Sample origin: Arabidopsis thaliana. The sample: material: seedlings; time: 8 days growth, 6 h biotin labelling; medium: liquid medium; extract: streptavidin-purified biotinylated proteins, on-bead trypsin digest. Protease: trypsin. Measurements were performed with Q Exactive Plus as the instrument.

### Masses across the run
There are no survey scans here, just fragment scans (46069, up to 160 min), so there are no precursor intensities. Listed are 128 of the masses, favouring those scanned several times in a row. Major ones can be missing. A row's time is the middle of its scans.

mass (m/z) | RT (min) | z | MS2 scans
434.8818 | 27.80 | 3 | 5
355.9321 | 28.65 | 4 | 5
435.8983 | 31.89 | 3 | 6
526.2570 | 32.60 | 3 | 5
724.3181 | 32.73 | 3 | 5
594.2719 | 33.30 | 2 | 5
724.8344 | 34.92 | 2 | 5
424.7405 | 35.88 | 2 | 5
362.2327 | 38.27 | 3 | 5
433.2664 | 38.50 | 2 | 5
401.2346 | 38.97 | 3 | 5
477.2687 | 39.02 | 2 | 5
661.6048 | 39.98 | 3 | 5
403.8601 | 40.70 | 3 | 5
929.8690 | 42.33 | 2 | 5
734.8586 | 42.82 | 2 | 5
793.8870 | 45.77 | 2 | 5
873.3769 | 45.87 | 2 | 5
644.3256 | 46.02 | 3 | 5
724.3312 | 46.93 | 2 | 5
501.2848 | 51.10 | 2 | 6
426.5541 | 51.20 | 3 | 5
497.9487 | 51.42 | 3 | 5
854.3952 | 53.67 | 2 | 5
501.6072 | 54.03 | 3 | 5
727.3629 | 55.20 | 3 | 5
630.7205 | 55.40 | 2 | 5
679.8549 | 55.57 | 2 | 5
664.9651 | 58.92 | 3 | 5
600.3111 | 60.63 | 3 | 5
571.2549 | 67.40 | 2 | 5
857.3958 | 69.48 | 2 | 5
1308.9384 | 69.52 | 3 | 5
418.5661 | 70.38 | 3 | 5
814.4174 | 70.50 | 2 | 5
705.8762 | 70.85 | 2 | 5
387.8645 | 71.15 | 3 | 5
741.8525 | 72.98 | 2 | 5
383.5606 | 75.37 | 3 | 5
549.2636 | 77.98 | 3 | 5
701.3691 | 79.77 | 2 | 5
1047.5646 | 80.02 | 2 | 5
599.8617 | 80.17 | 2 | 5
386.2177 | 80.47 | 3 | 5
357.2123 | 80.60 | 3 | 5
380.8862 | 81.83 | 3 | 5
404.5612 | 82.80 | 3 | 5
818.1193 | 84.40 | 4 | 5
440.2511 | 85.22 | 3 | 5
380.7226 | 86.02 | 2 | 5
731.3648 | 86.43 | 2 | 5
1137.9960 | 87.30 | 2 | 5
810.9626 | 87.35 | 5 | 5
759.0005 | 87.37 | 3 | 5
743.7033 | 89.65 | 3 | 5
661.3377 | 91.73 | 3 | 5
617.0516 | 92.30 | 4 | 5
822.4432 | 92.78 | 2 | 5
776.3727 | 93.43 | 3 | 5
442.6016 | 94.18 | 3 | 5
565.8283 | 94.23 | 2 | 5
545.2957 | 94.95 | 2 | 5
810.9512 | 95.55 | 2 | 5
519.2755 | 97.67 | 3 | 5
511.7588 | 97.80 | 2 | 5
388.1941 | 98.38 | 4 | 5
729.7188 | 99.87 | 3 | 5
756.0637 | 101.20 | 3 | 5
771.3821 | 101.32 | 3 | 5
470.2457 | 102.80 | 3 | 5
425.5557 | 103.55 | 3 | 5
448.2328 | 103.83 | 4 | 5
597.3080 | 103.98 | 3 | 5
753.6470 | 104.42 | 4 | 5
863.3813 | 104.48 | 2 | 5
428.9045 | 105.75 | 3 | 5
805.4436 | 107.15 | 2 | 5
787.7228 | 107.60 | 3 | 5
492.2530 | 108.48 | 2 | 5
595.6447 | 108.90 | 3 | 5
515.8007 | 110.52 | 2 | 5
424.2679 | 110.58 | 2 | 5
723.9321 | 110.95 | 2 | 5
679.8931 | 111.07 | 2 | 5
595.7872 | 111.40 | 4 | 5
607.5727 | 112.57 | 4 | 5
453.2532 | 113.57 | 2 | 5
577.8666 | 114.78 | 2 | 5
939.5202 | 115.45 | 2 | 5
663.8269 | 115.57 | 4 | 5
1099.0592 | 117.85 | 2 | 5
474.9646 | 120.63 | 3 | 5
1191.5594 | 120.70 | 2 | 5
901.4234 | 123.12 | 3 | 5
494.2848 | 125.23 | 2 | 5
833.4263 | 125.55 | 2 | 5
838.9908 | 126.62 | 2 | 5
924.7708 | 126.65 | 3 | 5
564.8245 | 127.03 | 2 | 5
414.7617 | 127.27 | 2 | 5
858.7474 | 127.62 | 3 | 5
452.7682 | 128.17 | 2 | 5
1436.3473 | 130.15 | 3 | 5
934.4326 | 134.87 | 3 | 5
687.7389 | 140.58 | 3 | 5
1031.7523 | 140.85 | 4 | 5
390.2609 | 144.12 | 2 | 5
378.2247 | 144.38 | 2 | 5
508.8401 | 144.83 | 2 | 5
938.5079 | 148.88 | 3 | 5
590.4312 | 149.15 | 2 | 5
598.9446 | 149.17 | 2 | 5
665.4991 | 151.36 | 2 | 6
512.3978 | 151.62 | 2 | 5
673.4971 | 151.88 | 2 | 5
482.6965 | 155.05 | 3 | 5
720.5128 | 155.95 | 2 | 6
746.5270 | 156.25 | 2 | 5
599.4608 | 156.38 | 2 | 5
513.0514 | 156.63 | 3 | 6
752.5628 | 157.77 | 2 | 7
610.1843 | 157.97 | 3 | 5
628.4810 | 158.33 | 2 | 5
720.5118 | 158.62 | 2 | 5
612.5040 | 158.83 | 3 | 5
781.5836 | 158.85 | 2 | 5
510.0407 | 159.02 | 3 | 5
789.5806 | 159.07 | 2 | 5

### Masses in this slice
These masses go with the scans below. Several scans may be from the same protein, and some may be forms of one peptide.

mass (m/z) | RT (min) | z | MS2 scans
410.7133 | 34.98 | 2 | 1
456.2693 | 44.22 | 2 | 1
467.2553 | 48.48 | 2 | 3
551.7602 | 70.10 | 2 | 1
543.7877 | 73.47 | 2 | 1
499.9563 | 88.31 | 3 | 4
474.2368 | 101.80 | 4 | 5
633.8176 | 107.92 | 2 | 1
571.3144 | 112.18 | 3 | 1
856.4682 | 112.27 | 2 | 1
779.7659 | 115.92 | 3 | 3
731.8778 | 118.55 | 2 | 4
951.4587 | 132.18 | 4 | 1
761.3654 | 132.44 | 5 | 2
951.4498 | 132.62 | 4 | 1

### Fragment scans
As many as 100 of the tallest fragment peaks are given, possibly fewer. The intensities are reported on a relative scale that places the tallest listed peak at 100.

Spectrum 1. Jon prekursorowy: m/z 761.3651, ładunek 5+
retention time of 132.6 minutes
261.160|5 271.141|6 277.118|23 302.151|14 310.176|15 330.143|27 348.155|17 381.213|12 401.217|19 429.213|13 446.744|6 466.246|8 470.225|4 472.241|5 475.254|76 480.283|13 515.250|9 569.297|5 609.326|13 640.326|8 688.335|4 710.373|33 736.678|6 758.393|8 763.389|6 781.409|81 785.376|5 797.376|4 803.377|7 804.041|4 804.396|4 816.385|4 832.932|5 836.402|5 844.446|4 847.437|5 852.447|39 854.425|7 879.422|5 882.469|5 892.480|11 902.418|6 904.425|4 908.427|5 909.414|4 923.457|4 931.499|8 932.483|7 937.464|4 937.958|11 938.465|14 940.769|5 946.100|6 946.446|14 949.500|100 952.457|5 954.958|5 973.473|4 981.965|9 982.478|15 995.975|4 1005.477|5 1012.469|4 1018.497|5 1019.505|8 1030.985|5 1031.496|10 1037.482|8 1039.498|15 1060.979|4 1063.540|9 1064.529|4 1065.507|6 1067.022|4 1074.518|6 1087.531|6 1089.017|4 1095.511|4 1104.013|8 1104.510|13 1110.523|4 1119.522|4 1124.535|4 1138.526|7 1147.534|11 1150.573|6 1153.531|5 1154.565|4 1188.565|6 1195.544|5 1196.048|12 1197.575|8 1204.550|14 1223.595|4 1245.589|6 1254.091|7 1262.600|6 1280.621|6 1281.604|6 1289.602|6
Marked peaks:
| m/z | ion |
|---|---|
| 310.176 | y2 +YK |
| 381.213 | y3 +A |
| 480.283 | y4 +V |
| 609.326 | y5 +E |
| 710.373 | y6 +T |
| 781.409 | y7 +A |
| 852.447 | y8 +A |
| 949.500 | y9 +P |
| 475.254 | y9²⁺ |
| 1063.540 | y10 +N |
| 1150.573 | y11 +S |
| 1119.522 | y30³⁺ |
| 277.118 | b2 +EF |
| 348.155 | b3 +A |
| 938.465 | b16²⁺ |
| 1039.498 | b18²⁺ +SD |
| 1262.600 | b22²⁺ |
| 1065.507 | b29³⁺ |
| 931.499 | y9-H2O |
| 932.483 | y9-NH3 |
| 466.246 | y9-H2O²⁺ |
| 854.425 | y16-H2O²⁺ |
| 1019.505 | y19-H2O²⁺ |
| 330.143 | b3-H2O |
| 429.213 | b4-H2O |
| 797.376 | b14-NH3²⁺ |
| 973.473 | b17-NH3²⁺ |
| 1030.985 | b18-NH3²⁺ |
| 1087.531 | b19-NH3²⁺ |
| 1254.091 | b22-NH3²⁺ |
| 261.160 | FI internal |
| 271.141 | VGN internal |
| 470.225 | PAATE internal |
| 569.297 | PAATEV internal |
| 1031.496 | b18-NH3²⁺+i |
Call: EFAVGNVETHFIEHHKSDLFADESNPAATEVAYK
Confidence in the match: 0.99

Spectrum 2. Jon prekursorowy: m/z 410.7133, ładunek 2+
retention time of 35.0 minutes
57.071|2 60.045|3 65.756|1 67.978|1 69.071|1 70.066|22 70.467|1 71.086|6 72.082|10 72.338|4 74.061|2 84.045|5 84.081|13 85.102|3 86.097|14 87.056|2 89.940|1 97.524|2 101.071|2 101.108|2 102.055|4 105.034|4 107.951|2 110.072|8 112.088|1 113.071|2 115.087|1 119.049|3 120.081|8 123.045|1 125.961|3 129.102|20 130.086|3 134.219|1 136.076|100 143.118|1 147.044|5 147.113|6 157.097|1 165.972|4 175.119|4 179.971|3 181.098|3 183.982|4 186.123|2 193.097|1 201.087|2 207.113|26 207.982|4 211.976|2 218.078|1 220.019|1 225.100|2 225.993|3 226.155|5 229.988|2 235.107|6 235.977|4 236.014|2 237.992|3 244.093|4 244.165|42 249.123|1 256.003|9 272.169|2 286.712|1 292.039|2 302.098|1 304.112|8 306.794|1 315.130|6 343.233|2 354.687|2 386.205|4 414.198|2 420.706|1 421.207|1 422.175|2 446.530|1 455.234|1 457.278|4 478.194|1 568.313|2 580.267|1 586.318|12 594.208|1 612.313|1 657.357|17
Marked peaks:
| m/z | ion |
|---|---|
| 147.113 | y1 +K |
| 244.165 | y2 +P |
| 343.233 | y3 +V |
| 457.278 | y4 +N |
| 586.318 | y5 +E |
| 657.357 | y6 +A |
| 235.107 | b2 +YA |
| 478.194 | b4 +EN |
| 129.102 | y1-H2O |
| 130.086 | y1-NH3 |
| 226.155 | y2-H2O |
| 568.313 | y5-H2O |
| 207.113 | a2 |
| 201.087 | AE internal |
| 244.093 | EN internal |
| 315.130 | AEN internal |
| 414.198 | AENV internal |
| 70.066 | immonium P |
| 72.082 | immonium V |
| 84.045 | immonium E-H2O |
| 84.081 | immonium K-NH3 |
| 87.056 | immonium N |
| 101.108 | immonium K |
| 102.055 | immonium E |
| 136.076 | immonium Y |
Call: YAENVPK
Confidence in the match: 0.99

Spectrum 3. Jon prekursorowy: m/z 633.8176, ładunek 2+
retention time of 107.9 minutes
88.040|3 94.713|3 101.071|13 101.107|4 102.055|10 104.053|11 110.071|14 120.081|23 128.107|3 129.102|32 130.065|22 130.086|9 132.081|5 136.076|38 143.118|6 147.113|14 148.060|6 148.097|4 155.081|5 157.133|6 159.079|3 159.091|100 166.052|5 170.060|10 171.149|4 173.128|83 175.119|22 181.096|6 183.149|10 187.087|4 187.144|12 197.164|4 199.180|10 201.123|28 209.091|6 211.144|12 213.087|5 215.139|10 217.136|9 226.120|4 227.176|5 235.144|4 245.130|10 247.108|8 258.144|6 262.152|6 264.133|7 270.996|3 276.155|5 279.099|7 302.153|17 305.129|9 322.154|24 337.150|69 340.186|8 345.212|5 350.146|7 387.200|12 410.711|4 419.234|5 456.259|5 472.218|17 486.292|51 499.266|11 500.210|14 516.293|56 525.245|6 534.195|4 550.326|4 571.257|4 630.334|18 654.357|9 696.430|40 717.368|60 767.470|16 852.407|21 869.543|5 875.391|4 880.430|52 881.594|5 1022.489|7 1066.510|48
Marked peaks:
| m/z | ion |
|---|---|
| 175.119 | y1 +R |
| 516.293 | y4 +PPF |
| 630.334 | y5 +N |
| 717.368 | y6 +S |
| 880.430 | y7 +Y |
| 1066.510 | y8 +W |
| 201.123 | b2 +SI |
| 387.200 | b3 +W |
| 499.266 | y4-NH3 |
| 525.245 | y8-NH3²⁺ |
| 173.128 | a2 |
| 245.130 | PF internal |
| 120.081 | immonium F |
| 136.076 | immonium Y |
| 159.091 | immonium W |
Call: SIWYSNPPFR
Confidence in the match: 0.99

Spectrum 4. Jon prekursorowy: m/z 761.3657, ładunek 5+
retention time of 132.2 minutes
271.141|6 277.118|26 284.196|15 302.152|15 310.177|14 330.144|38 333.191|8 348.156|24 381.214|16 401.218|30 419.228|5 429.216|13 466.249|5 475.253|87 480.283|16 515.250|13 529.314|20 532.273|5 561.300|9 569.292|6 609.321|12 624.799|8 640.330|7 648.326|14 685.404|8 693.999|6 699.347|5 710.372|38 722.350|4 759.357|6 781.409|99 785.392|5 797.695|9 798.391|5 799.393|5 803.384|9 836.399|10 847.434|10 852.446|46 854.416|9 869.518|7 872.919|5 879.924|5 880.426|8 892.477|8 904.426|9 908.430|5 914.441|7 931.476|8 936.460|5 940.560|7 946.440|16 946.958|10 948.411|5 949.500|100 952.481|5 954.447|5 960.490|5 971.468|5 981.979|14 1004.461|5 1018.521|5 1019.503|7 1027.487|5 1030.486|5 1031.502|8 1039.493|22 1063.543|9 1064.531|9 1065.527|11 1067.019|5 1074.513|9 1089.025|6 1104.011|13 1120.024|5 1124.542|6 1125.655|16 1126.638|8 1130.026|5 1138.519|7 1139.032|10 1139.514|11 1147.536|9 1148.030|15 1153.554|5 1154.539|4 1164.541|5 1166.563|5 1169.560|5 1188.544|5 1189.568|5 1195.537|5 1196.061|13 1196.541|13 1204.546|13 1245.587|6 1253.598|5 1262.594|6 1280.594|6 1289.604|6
The same precursor as scan 1 and at about the same time. Shared peaks include that scan's y4, y5, y6, y7, y8, y9, y9²⁺ and y10.
Marked peaks:
| m/z | ion |
|---|---|
| 310.177 | y2 +YK |
| 381.214 | y3 +A |
| 480.283 | y4 +V |
| 609.321 | y5 +E |
| 710.372 | y6 +T |
| 781.409 | y7 +A |
| 852.446 | y8 +A |
| 949.500 | y9 +P |
| 475.253 | y9²⁺ |
| 1063.543 | y10 +N |
| 532.273 | y10²⁺ |
| 277.118 | b2 +EF |
| 348.156 | b3 +A |
| 981.979 | b17²⁺ |
| 1039.493 | b18²⁺ +D |
| 1169.560 | b20²⁺ +LF |
| 1262.594 | b22²⁺ +AD |
| 466.249 | y9-H2O²⁺ |
| 854.416 | y16-H2O²⁺ |
| 330.144 | b3-H2O |
| 429.216 | b4-H2O |
| 699.347 | b7-H2O |
| 1030.486 | b18-H2O²⁺ |
| 1253.598 | b22-H2O²⁺ |
| 271.141 | VGN internal |
| 569.292 | PAATEV internal |
Call: EFAVGNVETHFIEHHKSDLFADESNPAATEVAYK
Confidence in the match: 0.90

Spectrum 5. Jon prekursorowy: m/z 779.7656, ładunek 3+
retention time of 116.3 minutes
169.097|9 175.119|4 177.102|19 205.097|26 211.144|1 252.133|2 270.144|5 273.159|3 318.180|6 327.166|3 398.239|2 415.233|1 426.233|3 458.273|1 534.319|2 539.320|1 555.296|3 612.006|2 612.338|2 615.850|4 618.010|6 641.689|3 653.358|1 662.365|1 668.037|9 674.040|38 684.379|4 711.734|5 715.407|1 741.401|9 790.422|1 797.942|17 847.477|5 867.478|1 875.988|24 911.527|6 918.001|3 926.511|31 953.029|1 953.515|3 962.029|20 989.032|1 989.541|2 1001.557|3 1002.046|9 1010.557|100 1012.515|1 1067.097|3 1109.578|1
Marked peaks:
| m/z | ion |
|---|---|
| 175.119 | y1 +R |
| 458.273 | y4 +PSV |
| 715.407 | y7 +AVS |
| 911.527 | y9 +PV |
| 534.319 | y10²⁺ +R |
| 615.850 | y11²⁺ +Y |
| 684.379 | y12²⁺ +H |
| 741.401 | y13²⁺ +N |
| 797.942 | y14²⁺ +L |
| 875.988 | y16²⁺ +GV |
| 926.511 | y17²⁺ +T |
| 962.029 | y18²⁺ +A |
| 1010.557 | y19²⁺ +P |
| 674.040 | y19³⁺ |
| 1067.097 | y20²⁺ +L |
| 711.734 | y20³⁺ |
| 205.097 | b2 +GF |
| 318.180 | b3 +L |
| 415.233 | b4 +P |
| 989.032 | b19²⁺ |
| 867.478 | y16-NH3²⁺ |
| 918.001 | y17-NH3²⁺ |
| 953.029 | y18-H2O²⁺ |
| 1001.557 | y19-H2O²⁺ |
| 1002.046 | y19-NH3²⁺ |
| 953.515 | b10-NH3 |
| 177.102 | a2 |
| 169.097 | PA internal |
| 211.144 | LP internal |
| 252.133 | PAT-H2O internal |
| 270.144 | PAT internal |
| 327.166 | PATG internal |
| 426.233 | PATGV internal |
| 539.320 | PATGVL internal |
| 989.541 | b19²⁺+i |
Call: GFLPATGVLNHYRPVAVSPSVR
Confidence in the match: 0.99

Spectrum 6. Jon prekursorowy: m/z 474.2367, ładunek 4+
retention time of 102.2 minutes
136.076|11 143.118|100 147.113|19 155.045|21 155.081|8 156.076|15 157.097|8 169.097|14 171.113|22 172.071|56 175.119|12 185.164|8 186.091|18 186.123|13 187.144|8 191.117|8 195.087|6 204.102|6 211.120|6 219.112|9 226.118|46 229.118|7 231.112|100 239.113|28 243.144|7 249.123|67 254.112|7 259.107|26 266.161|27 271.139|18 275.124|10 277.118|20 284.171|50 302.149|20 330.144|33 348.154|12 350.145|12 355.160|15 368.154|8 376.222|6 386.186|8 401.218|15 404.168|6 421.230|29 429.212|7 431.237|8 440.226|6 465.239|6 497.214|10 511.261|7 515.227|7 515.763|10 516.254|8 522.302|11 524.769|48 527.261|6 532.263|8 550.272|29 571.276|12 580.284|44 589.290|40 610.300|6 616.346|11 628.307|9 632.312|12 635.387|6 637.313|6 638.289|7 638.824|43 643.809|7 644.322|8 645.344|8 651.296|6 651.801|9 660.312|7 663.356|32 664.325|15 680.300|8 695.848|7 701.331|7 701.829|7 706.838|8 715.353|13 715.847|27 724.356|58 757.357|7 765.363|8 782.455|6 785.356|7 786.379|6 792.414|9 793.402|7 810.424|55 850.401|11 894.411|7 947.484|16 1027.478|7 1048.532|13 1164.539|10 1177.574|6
Marked peaks:
| m/z | ion |
|---|---|
| 147.113 | y1 +K |
| 284.171 | y2 +H |
| 421.230 | y3 +H |
| 211.120 | y3²⁺ |
| 550.272 | y4 +E |
| 663.356 | y5 +I |
| 810.424 | y6 +F |
| 947.484 | y7 +H |
| 1048.532 | y8 +T |
| 524.769 | y8²⁺ |
| 1177.574 | y9 +E |
| 589.290 | y9²⁺ |
| 638.824 | y10²⁺ +V |
| 695.848 | y11²⁺ +N |
| 724.356 | y12²⁺ +G |
| 277.118 | b2 +EF |
| 348.154 | b3 +A |
| 266.161 | y2-H2O |
| 532.263 | y4-H2O |
| 645.344 | y5-H2O |
| 792.414 | y6-H2O |
| 793.402 | y6-NH3 |
| 465.239 | y7-H2O²⁺ |
| 515.763 | y8-H2O²⁺ |
| 580.284 | y9-H2O²⁺ |
| 715.353 | y12-H2O²⁺ |
| 715.847 | y12-NH3²⁺ |
| 259.107 | b2-H2O |
| 330.144 | b3-H2O |
| 429.212 | b4-H2O |
| 249.123 | a2 |
| 143.118 | AV-CO internal |
| 157.097 | VG internal |
| 171.113 | AV internal |
| 172.071 | GN internal |
| 191.117 | FA-CO internal |
| 219.112 | FA internal |
| 229.118 | VE internal |
| 239.113 | TH internal |
| 271.139 | VGN internal |
| 275.124 | HH internal |
| 350.145 | ETH-H2O internal |
| 368.154 | ETH internal |
| 404.168 | EHH internal |
| 515.227 | ETHF internal |
| 527.261 | HFIE internal |
Call: EFAVGNVETHFIEHHK
Confidence in the match: 0.99

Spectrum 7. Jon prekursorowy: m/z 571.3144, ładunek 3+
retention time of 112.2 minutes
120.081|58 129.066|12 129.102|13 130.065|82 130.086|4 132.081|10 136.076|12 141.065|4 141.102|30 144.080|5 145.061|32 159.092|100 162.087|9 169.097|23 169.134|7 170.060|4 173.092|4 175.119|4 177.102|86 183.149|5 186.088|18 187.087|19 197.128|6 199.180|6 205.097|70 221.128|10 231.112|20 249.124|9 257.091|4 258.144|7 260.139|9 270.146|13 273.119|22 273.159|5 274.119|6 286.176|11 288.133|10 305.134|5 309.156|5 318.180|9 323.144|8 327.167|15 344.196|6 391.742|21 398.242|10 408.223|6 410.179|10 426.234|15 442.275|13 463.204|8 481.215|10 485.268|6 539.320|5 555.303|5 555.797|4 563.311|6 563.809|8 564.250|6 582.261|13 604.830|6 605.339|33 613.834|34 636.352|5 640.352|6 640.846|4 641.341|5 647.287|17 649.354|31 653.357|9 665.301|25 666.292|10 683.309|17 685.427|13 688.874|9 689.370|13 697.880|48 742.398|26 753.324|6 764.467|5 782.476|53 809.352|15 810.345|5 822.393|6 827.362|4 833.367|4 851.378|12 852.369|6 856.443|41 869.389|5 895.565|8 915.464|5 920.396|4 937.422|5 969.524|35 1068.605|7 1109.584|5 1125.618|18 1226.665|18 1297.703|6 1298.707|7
Compared with scan 5, the neutral mass is about 625.35 Da lighter. Recurring here: scan 5's b2 and b3. Moved by the same mass, divided by the ion's charge: that scan's y9 to 286.176 (y3 here), y14²⁺ to 485.268 (y8²⁺ here), y16²⁺ to 563.311 (y10²⁺ here), y17²⁺ to 613.834 (y11²⁺ here), y18²⁺ to 649.354 (y12²⁺ here).
Marked peaks:
| m/z | ion |
|---|---|
| 286.176 | y3 +PVA |
| 442.275 | y4 +R |
| 605.339 | y5 +Y |
| 742.398 | y6 +H |
| 856.443 | y7 +N |
| 969.524 | y8 +L |
| 485.268 | y8²⁺ |
| 1068.605 | y9 +V |
| 1125.618 | y10 +G |
| 563.311 | y10²⁺ |
| 1226.665 | y11 +T |
| 613.834 | y11²⁺ |
| 1297.703 | y12 +A |
| 649.354 | y12²⁺ |
| 697.880 | y13²⁺ +P |
| 205.097 | b2 +GF |
| 318.180 | b3 +L |
| 604.830 | y11-H2O²⁺ |
| 640.352 | y12-H2O²⁺ |
| 640.846 | y12-NH3²⁺ |
| 688.874 | y13-H2O²⁺ |
| 689.370 | y13-NH3²⁺ |
| 187.087 | b2-H2O |
| 177.102 | a2 |
| 141.102 | PA-CO internal |
| 169.097 | PA internal |
| 169.134 | PV-CO internal |
| 173.092 | AT internal |
| 197.128 | PV internal |
| 258.144 | TGV internal |
| 270.146 | PAT internal |
| 327.167 | PATG internal |
| 426.234 | PATGV internal |
| 539.320 | PATGVL internal |
| 120.081 | immonium F |
| 136.076 | immonium Y |
| 1298.707 | y12+i |
Call: GFLPATGVLNHYRPVA
Confidence in the match: 0.99

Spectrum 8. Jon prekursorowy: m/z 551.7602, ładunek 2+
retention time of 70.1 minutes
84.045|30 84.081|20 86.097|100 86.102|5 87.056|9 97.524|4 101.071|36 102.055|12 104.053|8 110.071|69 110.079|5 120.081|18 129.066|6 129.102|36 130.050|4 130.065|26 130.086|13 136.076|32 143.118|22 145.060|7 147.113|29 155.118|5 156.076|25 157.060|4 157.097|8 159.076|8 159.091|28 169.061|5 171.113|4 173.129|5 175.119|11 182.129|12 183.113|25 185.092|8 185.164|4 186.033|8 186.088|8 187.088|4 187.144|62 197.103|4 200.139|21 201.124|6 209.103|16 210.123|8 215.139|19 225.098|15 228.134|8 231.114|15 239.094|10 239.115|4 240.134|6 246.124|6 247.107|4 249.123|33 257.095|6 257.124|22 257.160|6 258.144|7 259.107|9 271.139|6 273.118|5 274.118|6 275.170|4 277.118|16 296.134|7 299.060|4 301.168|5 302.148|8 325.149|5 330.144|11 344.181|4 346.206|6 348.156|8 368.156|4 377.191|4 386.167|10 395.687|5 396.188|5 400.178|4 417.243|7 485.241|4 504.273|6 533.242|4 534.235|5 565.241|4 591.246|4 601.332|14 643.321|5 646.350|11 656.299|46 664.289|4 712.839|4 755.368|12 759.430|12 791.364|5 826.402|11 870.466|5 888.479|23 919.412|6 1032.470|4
Compared with scan 6, the neutral mass is about 791.41 Da lighter. Recurring here: scan 6's b2 and b3. Moved by the same mass: scan 6's y7 to 156.076 (y1 here), y8 to 257.124 (y2 here), y9 to 386.167 (y3 here).
Marked peaks:
| m/z | ion |
|---|---|
| 156.076 | y1 +H |
| 257.124 | y2 +T |
| 386.167 | y3 +E |
| 656.299 | y6 +GNV |
| 755.368 | y7 +V |
| 826.402 | y8 +A |
| 277.118 | b2 +EF |
| 348.156 | b3 +A |
| 239.115 | y2-H2O |
| 368.156 | y3-H2O |
| 259.107 | b2-H2O |
| 330.144 | b3-H2O |
| 102.055 | a1 |
| 249.123 | a2 |
| 228.134 | AVG internal |
| 271.139 | VGN internal |
| 84.045 | immonium E-H2O |
| 87.056 | immonium N |
| 110.071 | immonium H |
| 120.081 | immonium F |
Call: EFAVGNVETH
Confidence in the match: 0.99

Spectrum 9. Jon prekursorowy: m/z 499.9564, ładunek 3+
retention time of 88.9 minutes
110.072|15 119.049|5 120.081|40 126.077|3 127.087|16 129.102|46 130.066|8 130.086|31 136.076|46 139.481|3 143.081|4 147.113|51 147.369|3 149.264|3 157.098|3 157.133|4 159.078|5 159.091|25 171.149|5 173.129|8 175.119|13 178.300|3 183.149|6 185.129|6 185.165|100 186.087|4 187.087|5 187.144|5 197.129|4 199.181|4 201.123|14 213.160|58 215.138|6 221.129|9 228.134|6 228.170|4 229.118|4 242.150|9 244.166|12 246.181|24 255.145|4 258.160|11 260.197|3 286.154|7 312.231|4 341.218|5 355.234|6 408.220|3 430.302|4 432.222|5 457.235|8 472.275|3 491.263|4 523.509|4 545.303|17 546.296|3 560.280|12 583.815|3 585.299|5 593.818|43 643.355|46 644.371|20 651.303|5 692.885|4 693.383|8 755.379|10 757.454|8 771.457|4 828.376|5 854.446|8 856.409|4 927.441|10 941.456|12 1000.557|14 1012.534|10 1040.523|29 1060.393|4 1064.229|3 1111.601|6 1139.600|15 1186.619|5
Marked peaks:
| m/z | ion |
|---|---|
| 147.113 | y1 +K |
| 246.181 | y2 +V |
| 430.302 | y4 +AL |
| 472.275 | y9²⁺ |
| 1000.557 | y10 +G |
| 1186.619 | y11 +W |
| 593.818 | y11²⁺ |
| 643.355 | y12²⁺ +V |
| 692.885 | y13²⁺ +V |
| 213.160 | b2 +LV |
| 312.231 | b3 +V |
| 1139.600 | b11 |
| 129.102 | y1-H2O |
| 130.086 | y1-NH3 |
| 228.170 | y2-H2O |
| 585.299 | y11-NH3²⁺ |
| 185.165 | a2 |
| 1111.601 | a11 |
| 157.133 | AL-CO internal |
| 185.129 | AL internal |
| 258.160 | VW-CO internal |
| 286.154 | VW internal |
| 159.091 | immonium W |
Call: LVVWGGNRGEALVK
Confidence in the match: 0.99

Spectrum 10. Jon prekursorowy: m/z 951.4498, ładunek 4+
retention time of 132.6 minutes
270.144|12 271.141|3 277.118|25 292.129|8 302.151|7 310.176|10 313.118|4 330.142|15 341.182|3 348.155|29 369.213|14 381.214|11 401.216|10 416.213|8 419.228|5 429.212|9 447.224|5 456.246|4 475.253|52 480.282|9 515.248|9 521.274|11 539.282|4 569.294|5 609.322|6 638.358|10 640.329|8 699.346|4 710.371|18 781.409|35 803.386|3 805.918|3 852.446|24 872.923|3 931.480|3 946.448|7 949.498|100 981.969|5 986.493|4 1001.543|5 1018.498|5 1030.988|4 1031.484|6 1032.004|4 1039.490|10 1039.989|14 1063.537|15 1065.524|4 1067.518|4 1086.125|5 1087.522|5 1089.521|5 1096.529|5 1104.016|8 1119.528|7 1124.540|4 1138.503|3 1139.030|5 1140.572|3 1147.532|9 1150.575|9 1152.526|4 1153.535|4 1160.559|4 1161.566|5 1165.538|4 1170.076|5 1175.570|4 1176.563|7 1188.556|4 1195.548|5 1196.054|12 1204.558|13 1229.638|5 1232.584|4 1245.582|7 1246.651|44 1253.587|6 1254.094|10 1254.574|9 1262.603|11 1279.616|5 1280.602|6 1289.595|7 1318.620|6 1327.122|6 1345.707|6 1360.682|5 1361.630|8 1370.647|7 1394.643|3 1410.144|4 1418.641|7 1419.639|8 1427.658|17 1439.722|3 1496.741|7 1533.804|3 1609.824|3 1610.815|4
Same neutral mass as scan 1, in a different charge state and at about the same time. Shared peaks include that scan's y6, y7, y8, y9, y9²⁺, y10, y11 and y30³⁺.
Marked peaks:
| m/z | ion |
|---|---|
| 310.176 | y2 +YK |
| 381.214 | y3 +A |
| 480.282 | y4 +V |
| 609.322 | y5 +E |
| 710.371 | y6 +T |
| 781.409 | y7 +A |
| 852.446 | y8 +A |
| 949.498 | y9 +P |
| 475.253 | y9²⁺ |
| 1063.537 | y10 +N |
| 1150.575 | y11 +S |
| 1279.616 | y12 +E |
| 1394.643 | y13 +D |
| 1119.528 | y30³⁺ |
| 277.118 | b2 +EF |
| 348.155 | b3 +A |
| 447.224 | b4 +V |
| 981.969 | b17²⁺ |
| 1039.490 | b18²⁺ +D |
| 1262.603 | b22²⁺ |
| 1327.122 | b23²⁺ +E |
| 1370.647 | b24²⁺ +S |
| 1427.658 | b25²⁺ +N |
| 931.480 | y9-H2O |
| 330.142 | b3-H2O |
| 429.212 | b4-H2O |
| 699.346 | b7-H2O |
| 1087.522 | b19-NH3²⁺ |
| 1160.559 | b20-H2O²⁺ |
| 1253.587 | b22-H2O²⁺ |
| 1254.094 | b22-NH3²⁺ |
| 1361.630 | b24-H2O²⁺ |
| 1418.641 | b25-H2O²⁺ |
| 419.228 | a4 |
| 271.141 | VGN internal |
| 341.182 | PAAT internal |
| 569.294 | PAATEV internal |
| 1039.989 | b18²⁺+i |
Call: EFAVGNVETHFIEHHKSDLFADESNPAATEVAYK
Confidence in the match: 0.90

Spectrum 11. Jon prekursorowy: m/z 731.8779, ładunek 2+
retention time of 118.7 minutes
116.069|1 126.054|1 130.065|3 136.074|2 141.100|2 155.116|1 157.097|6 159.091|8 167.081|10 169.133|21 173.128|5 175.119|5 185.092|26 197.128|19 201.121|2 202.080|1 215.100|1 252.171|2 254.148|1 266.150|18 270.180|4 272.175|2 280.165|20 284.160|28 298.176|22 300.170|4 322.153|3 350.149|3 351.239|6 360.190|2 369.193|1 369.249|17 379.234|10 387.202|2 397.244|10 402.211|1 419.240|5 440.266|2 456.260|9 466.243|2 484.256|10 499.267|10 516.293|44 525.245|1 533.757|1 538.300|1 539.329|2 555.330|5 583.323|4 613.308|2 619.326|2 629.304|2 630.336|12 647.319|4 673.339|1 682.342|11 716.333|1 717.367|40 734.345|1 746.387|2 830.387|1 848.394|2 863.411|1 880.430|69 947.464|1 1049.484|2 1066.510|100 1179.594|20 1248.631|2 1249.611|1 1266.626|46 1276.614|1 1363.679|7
Relative to scan 3, the neutral mass is about 196.12 Da heavier. Recurring here: scan 3's y1, y4, y5, y6, y7 and y8. Shifted by that mass: that scan's b2 to 397.244 (b4 here), b3 to 583.323 (b5 here).
Marked peaks:
| m/z | ion |
|---|---|
| 175.119 | y1 +R |
| 419.240 | y3 +PF |
| 516.293 | y4 +P |
| 630.336 | y5 +N |
| 717.367 | y6 +S |
| 880.430 | y7 +Y |
| 1066.510 | y8 +W |
| 533.757 | y8²⁺ |
| 1179.594 | y9 +I |
| 1266.626 | y10 +S |
| 1363.679 | y11 +P |
| 682.342 | y11²⁺ |
| 197.128 | b2 +VP |
| 284.160 | b3 +S |
| 397.244 | b4 +I |
| 583.323 | b5 +W |
| 746.387 | b6 +Y |
| 947.464 | b8 +SN |
| 402.211 | y3-NH3 |
| 499.267 | y4-NH3 |
| 613.308 | y5-NH3 |
| 863.411 | y7-NH3 |
| 1049.484 | y8-NH3 |
| 525.245 | y8-NH3²⁺ |
| 673.339 | y11-H2O²⁺ |
| 266.150 | b3-H2O |
| 379.234 | b4-H2O |
| 169.133 | a2 |
| 369.249 | a4 |
| 555.330 | a5 |
| 157.097 | PS-CO internal |
| 167.081 | PS-H2O internal |
| 173.128 | SI-CO internal |
| 185.092 | PS internal |
| 201.121 | SI internal |
| 202.080 | SN internal |
| 272.175 | IW-CO internal |
| 280.165 | PSI-H2O internal |
| 298.176 | PSI internal |
| 300.170 | IW internal |
| 322.153 | WY-CO internal |
| 350.149 | WY internal |
| 369.193 | SIW-H2O internal |
| 387.202 | SIW internal |
| 484.256 | PSIW internal |
| 647.319 | PSIWY internal |
| 734.345 | PSIWYS internal |
| 136.074 | immonium Y |
| 159.091 | immonium W |
Call: VPSIWYSNPPFR
Confidence in the match: 0.99

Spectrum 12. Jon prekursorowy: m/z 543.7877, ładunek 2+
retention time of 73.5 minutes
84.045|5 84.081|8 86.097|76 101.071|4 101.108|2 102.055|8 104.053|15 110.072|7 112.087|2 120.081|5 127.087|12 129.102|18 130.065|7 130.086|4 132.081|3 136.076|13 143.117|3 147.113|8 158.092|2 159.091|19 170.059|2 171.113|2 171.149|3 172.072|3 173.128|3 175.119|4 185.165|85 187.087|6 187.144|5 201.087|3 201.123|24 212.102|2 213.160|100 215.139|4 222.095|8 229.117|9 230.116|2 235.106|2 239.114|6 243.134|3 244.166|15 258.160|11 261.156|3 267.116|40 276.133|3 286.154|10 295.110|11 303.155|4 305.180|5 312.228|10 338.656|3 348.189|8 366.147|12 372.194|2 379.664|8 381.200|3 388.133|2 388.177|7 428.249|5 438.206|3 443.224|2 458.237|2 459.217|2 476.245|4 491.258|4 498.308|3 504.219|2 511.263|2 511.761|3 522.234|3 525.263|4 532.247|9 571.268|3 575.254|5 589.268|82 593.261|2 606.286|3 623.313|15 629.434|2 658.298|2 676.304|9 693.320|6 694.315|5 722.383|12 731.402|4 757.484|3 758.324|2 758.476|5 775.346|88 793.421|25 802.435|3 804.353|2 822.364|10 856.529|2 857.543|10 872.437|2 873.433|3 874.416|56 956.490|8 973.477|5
Against scan 9, this peptide measures about 411.29 Da lighter. Shared peaks include scan 9's b2 and b3. Moved by the same mass, divided by the ion's charge: that scan's y10 to 589.268 (y6 here), y11 to 775.346 (y7 here), y11²⁺ to 388.177 (y7²⁺ here).
Marked peaks:
| m/z | ion |
|---|---|
| 532.247 | y5 |
| 589.268 | y6 +G |
| 775.346 | y7 +W |
| 388.177 | y7²⁺ |
| 874.416 | y8 +V |
| 973.477 | y9 +V |
| 213.160 | b2 +LV |
| 312.228 | b3 +V |
| 498.308 | b4 +W |
| 758.324 | y7-NH3 |
| 379.664 | y7-NH3²⁺ |
| 185.165 | a2 |
| 172.072 | GN internal |
| 258.160 | VW-CO internal |
| 286.154 | VW internal |
| 84.045 | immonium E-H2O |
| 86.097 | immonium L/I |
| 102.055 | immonium E |
| 112.087 | immonium R-NH3 |
| 159.091 | immonium W |
Call: LVVWGGNRGE
Confidence in the match: 0.99

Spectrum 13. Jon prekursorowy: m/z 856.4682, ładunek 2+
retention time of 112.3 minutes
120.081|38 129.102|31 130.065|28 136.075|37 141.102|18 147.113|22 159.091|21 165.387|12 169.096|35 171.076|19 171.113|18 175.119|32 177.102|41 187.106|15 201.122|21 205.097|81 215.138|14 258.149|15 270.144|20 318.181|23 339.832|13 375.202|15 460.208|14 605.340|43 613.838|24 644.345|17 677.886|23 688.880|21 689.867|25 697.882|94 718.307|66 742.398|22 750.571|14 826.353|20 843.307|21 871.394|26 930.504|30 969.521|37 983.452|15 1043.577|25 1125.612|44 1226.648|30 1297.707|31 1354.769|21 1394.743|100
The same neutral mass as scan 7, at another charge and at about the same time. Recurring here: scan 7's y5, y6, y8, y10, y11, y11²⁺, y12 and y13²⁺.
Marked peaks:
| m/z | ion |
|---|---|
| 605.340 | y5 |
| 742.398 | y6 +H |
| 969.521 | y8 +LN |
| 1125.612 | y10 +GV |
| 1226.648 | y11 +T |
| 613.838 | y11²⁺ |
| 1297.707 | y12 +A |
| 1394.743 | y13 +P |
| 697.882 | y13²⁺ |
| 205.097 | b2 +GF |
| 318.181 | b3 +L |
| 644.345 | b7 |
| 171.113 | y2-H2O |
| 688.880 | y13-H2O²⁺ |
| 177.102 | a2 |
| 141.102 | PA-CO internal |
| 169.096 | PA internal |
| 270.144 | PAT internal |
| 120.081 | immonium F |
| 136.075 | immonium Y |
Call: GFLPATGVLNHYRPVA
Confidence in the match: 0.99

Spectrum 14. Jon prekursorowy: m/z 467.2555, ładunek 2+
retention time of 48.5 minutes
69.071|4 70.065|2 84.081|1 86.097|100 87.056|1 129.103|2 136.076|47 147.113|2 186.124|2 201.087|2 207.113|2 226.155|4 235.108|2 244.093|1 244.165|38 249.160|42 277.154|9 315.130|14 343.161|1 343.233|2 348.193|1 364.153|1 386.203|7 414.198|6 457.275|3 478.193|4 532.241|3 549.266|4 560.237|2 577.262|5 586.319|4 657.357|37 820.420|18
Compared with scan 2, this peptide measures about 113.08 Da heavier. Recurring here: scan 2's y1, y2, y3, y4, y5 and y6. Shifted by that mass: scan 2's b2 to 348.193 (b3 here).
Marked peaks:
| m/z | ion |
|---|---|
| 147.113 | y1 +K |
| 244.165 | y2 +P |
| 343.233 | y3 +V |
| 457.275 | y4 +N |
| 586.319 | y5 +E |
| 657.357 | y6 +A |
| 820.420 | y7 +Y |
| 277.154 | b2 +IY |
| 348.193 | b3 +A |
| 129.103 | y1-H2O |
| 226.155 | y2-H2O |
| 249.160 | a2 |
| 201.087 | AE internal |
| 207.113 | YA-CO internal |
| 235.108 | YA internal |
| 244.093 | EN internal |
| 315.130 | AEN internal |
| 343.161 | ENV internal |
| 364.153 | YAE internal |
| 414.198 | AENV internal |
| 478.193 | YAEN internal |
| 70.065 | immonium P |
| 84.081 | immonium K-NH3 |
| 86.097 | immonium L/I |
| 87.056 | immonium N |
| 136.076 | immonium Y |
Call: IYAENVPK
Confidence in the match: 0.99

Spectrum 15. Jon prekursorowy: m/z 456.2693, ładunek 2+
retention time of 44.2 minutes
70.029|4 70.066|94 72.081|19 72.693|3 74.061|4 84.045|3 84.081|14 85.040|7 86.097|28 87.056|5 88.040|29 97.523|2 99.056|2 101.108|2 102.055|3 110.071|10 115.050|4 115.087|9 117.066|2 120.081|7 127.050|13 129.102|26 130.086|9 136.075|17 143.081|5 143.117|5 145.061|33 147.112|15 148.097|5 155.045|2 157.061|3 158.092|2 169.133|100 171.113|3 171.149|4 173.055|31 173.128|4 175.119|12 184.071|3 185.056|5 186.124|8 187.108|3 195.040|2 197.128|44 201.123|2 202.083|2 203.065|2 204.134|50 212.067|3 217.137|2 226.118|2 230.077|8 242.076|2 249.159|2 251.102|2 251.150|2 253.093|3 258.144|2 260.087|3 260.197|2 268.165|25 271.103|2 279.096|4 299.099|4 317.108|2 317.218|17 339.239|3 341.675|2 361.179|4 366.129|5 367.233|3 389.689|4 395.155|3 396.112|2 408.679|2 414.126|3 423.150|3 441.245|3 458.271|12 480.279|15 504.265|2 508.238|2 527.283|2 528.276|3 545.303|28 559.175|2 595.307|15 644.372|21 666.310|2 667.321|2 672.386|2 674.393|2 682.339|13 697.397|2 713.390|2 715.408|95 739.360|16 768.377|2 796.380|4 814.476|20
Against scan 5, the neutral mass is about 1425.75 Da lighter. Recurring here: scan 5's y1, y4 and y7.
Marked peaks:
| m/z | ion |
|---|---|
| 175.119 | y1 +R |
| 458.271 | y4 +PSV |
| 545.303 | y5 +S |
| 644.372 | y6 +V |
| 715.408 | y7 +A |
| 814.476 | y8 +V |
| 197.128 | b2 +PV |
| 268.165 | b3 +A |
| 367.233 | b4 +V |
| 158.092 | y1-NH3 |
| 441.245 | y4-NH3 |
| 528.276 | y5-NH3 |
| 697.397 | y7-H2O |
| 169.133 | a2 |
| 339.239 | a4 |
| 143.117 | VA-CO internal |
| 171.113 | VA internal |
| 187.108 | VS internal |
| 258.144 | AVS internal |
| 70.066 | immonium P |
| 72.081 | immonium V |
Call: PVAVSPSVR
Confidence in the match: 0.99

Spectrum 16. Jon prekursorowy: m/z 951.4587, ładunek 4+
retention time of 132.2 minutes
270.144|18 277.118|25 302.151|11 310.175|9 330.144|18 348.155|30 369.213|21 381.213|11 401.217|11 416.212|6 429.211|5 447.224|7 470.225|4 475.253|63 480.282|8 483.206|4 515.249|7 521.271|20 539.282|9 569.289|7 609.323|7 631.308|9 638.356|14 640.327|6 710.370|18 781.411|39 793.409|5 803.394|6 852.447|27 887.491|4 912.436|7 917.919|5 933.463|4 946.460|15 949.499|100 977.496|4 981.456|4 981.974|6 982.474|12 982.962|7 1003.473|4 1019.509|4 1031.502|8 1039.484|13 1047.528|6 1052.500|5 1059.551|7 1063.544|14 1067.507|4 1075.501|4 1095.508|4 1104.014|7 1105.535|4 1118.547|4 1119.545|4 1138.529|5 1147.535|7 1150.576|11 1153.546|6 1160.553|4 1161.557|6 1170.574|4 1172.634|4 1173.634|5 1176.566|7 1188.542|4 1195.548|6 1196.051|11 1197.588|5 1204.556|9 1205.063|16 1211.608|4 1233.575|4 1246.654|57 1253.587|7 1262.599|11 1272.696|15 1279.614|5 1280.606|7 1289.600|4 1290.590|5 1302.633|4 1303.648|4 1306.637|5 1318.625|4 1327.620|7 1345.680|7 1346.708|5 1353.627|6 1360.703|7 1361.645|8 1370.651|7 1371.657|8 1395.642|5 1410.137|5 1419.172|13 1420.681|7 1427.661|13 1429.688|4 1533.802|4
Same neutral mass as scan 4, at another charge and at about the same time. Shared peaks include that scan's y4, y5, y6, y7, y8, y9, y9²⁺ and y10.
Marked peaks:
| m/z | ion |
|---|---|
| 310.175 | y2 +YK |
| 381.213 | y3 +A |
| 480.282 | y4 +V |
| 609.323 | y5 +E |
| 710.370 | y6 +T |
| 781.411 | y7 +A |
| 852.447 | y8 +A |
| 949.499 | y9 +P |
| 475.253 | y9²⁺ |
| 1063.544 | y10 +N |
| 1150.576 | y11 +S |
| 1279.614 | y12 +E |
| 277.118 | b2 +EF |
| 348.155 | b3 +A |
| 447.224 | b4 +V |
| 981.974 | b17²⁺ |
| 1039.484 | b18²⁺ +D |
| 1262.599 | b22²⁺ |
| 1427.661 | b25²⁺ +ESN |
| 631.308 | y12-H2O²⁺ |
| 330.144 | b3-H2O |
| 429.211 | b4-H2O |
| 1327.620 | b12-NH3 |
| 1160.553 | b20-H2O²⁺ |
| 1253.587 | b22-H2O²⁺ |
| 1361.645 | b24-H2O²⁺ |
| 470.225 | PAATE internal |
| 569.289 | PAATEV internal |
| 982.474 | b17²⁺+i |
Call: EFAVGNVETHFIEHHKSDLFADESNPAATEVAYK
Confidence in the match: 0.99

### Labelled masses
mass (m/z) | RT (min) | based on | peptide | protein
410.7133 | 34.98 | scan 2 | YAENVPK | MCCA
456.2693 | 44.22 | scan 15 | PVAVSPSVR | MCCA
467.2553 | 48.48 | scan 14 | IYAENVPK | MCCA
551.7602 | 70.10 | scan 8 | EFAVGNVETH | MCCA
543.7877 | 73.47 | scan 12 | LVVWGGNRGE | MCCA
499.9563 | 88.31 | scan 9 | LVVWGGNRGEALVK | MCCA
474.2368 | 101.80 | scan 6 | EFAVGNVETHFIEHHK | MCCA
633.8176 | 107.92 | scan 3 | SIWYSNPPFR | MCCA
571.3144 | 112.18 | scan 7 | GFLPATGVLNHYRPVA | MCCA
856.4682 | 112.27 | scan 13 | GFLPATGVLNHYRPVA | MCCA
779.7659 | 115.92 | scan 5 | GFLPATGVLNHYRPVAVSPSVR | MCCA
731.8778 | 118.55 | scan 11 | VPSIWYSNPPFR | MCCA
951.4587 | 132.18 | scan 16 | EFAVGNVETHFIEHHKSDLFADESNPAATEVAYK | MCCA
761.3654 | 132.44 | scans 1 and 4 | EFAVGNVETHFIEHHKSDLFADESNPAATEVAYK | MCCA
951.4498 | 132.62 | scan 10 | EFAVGNVETHFIEHHKSDLFADESNPAATEVAYK | MCCA

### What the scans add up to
- Scans 1, 2, 3, 4, 5, 6, 7, 8, 9, 10, 11, 12, 13, 14, 15 and 16: 12 peptides of Methylcrotonoyl-CoA carboxylase subunit alpha, mitochondrial (MCCA, Q42523). These scans cover residues 376-405, 427-440, 468-501 and 530-541 of its 734 residues.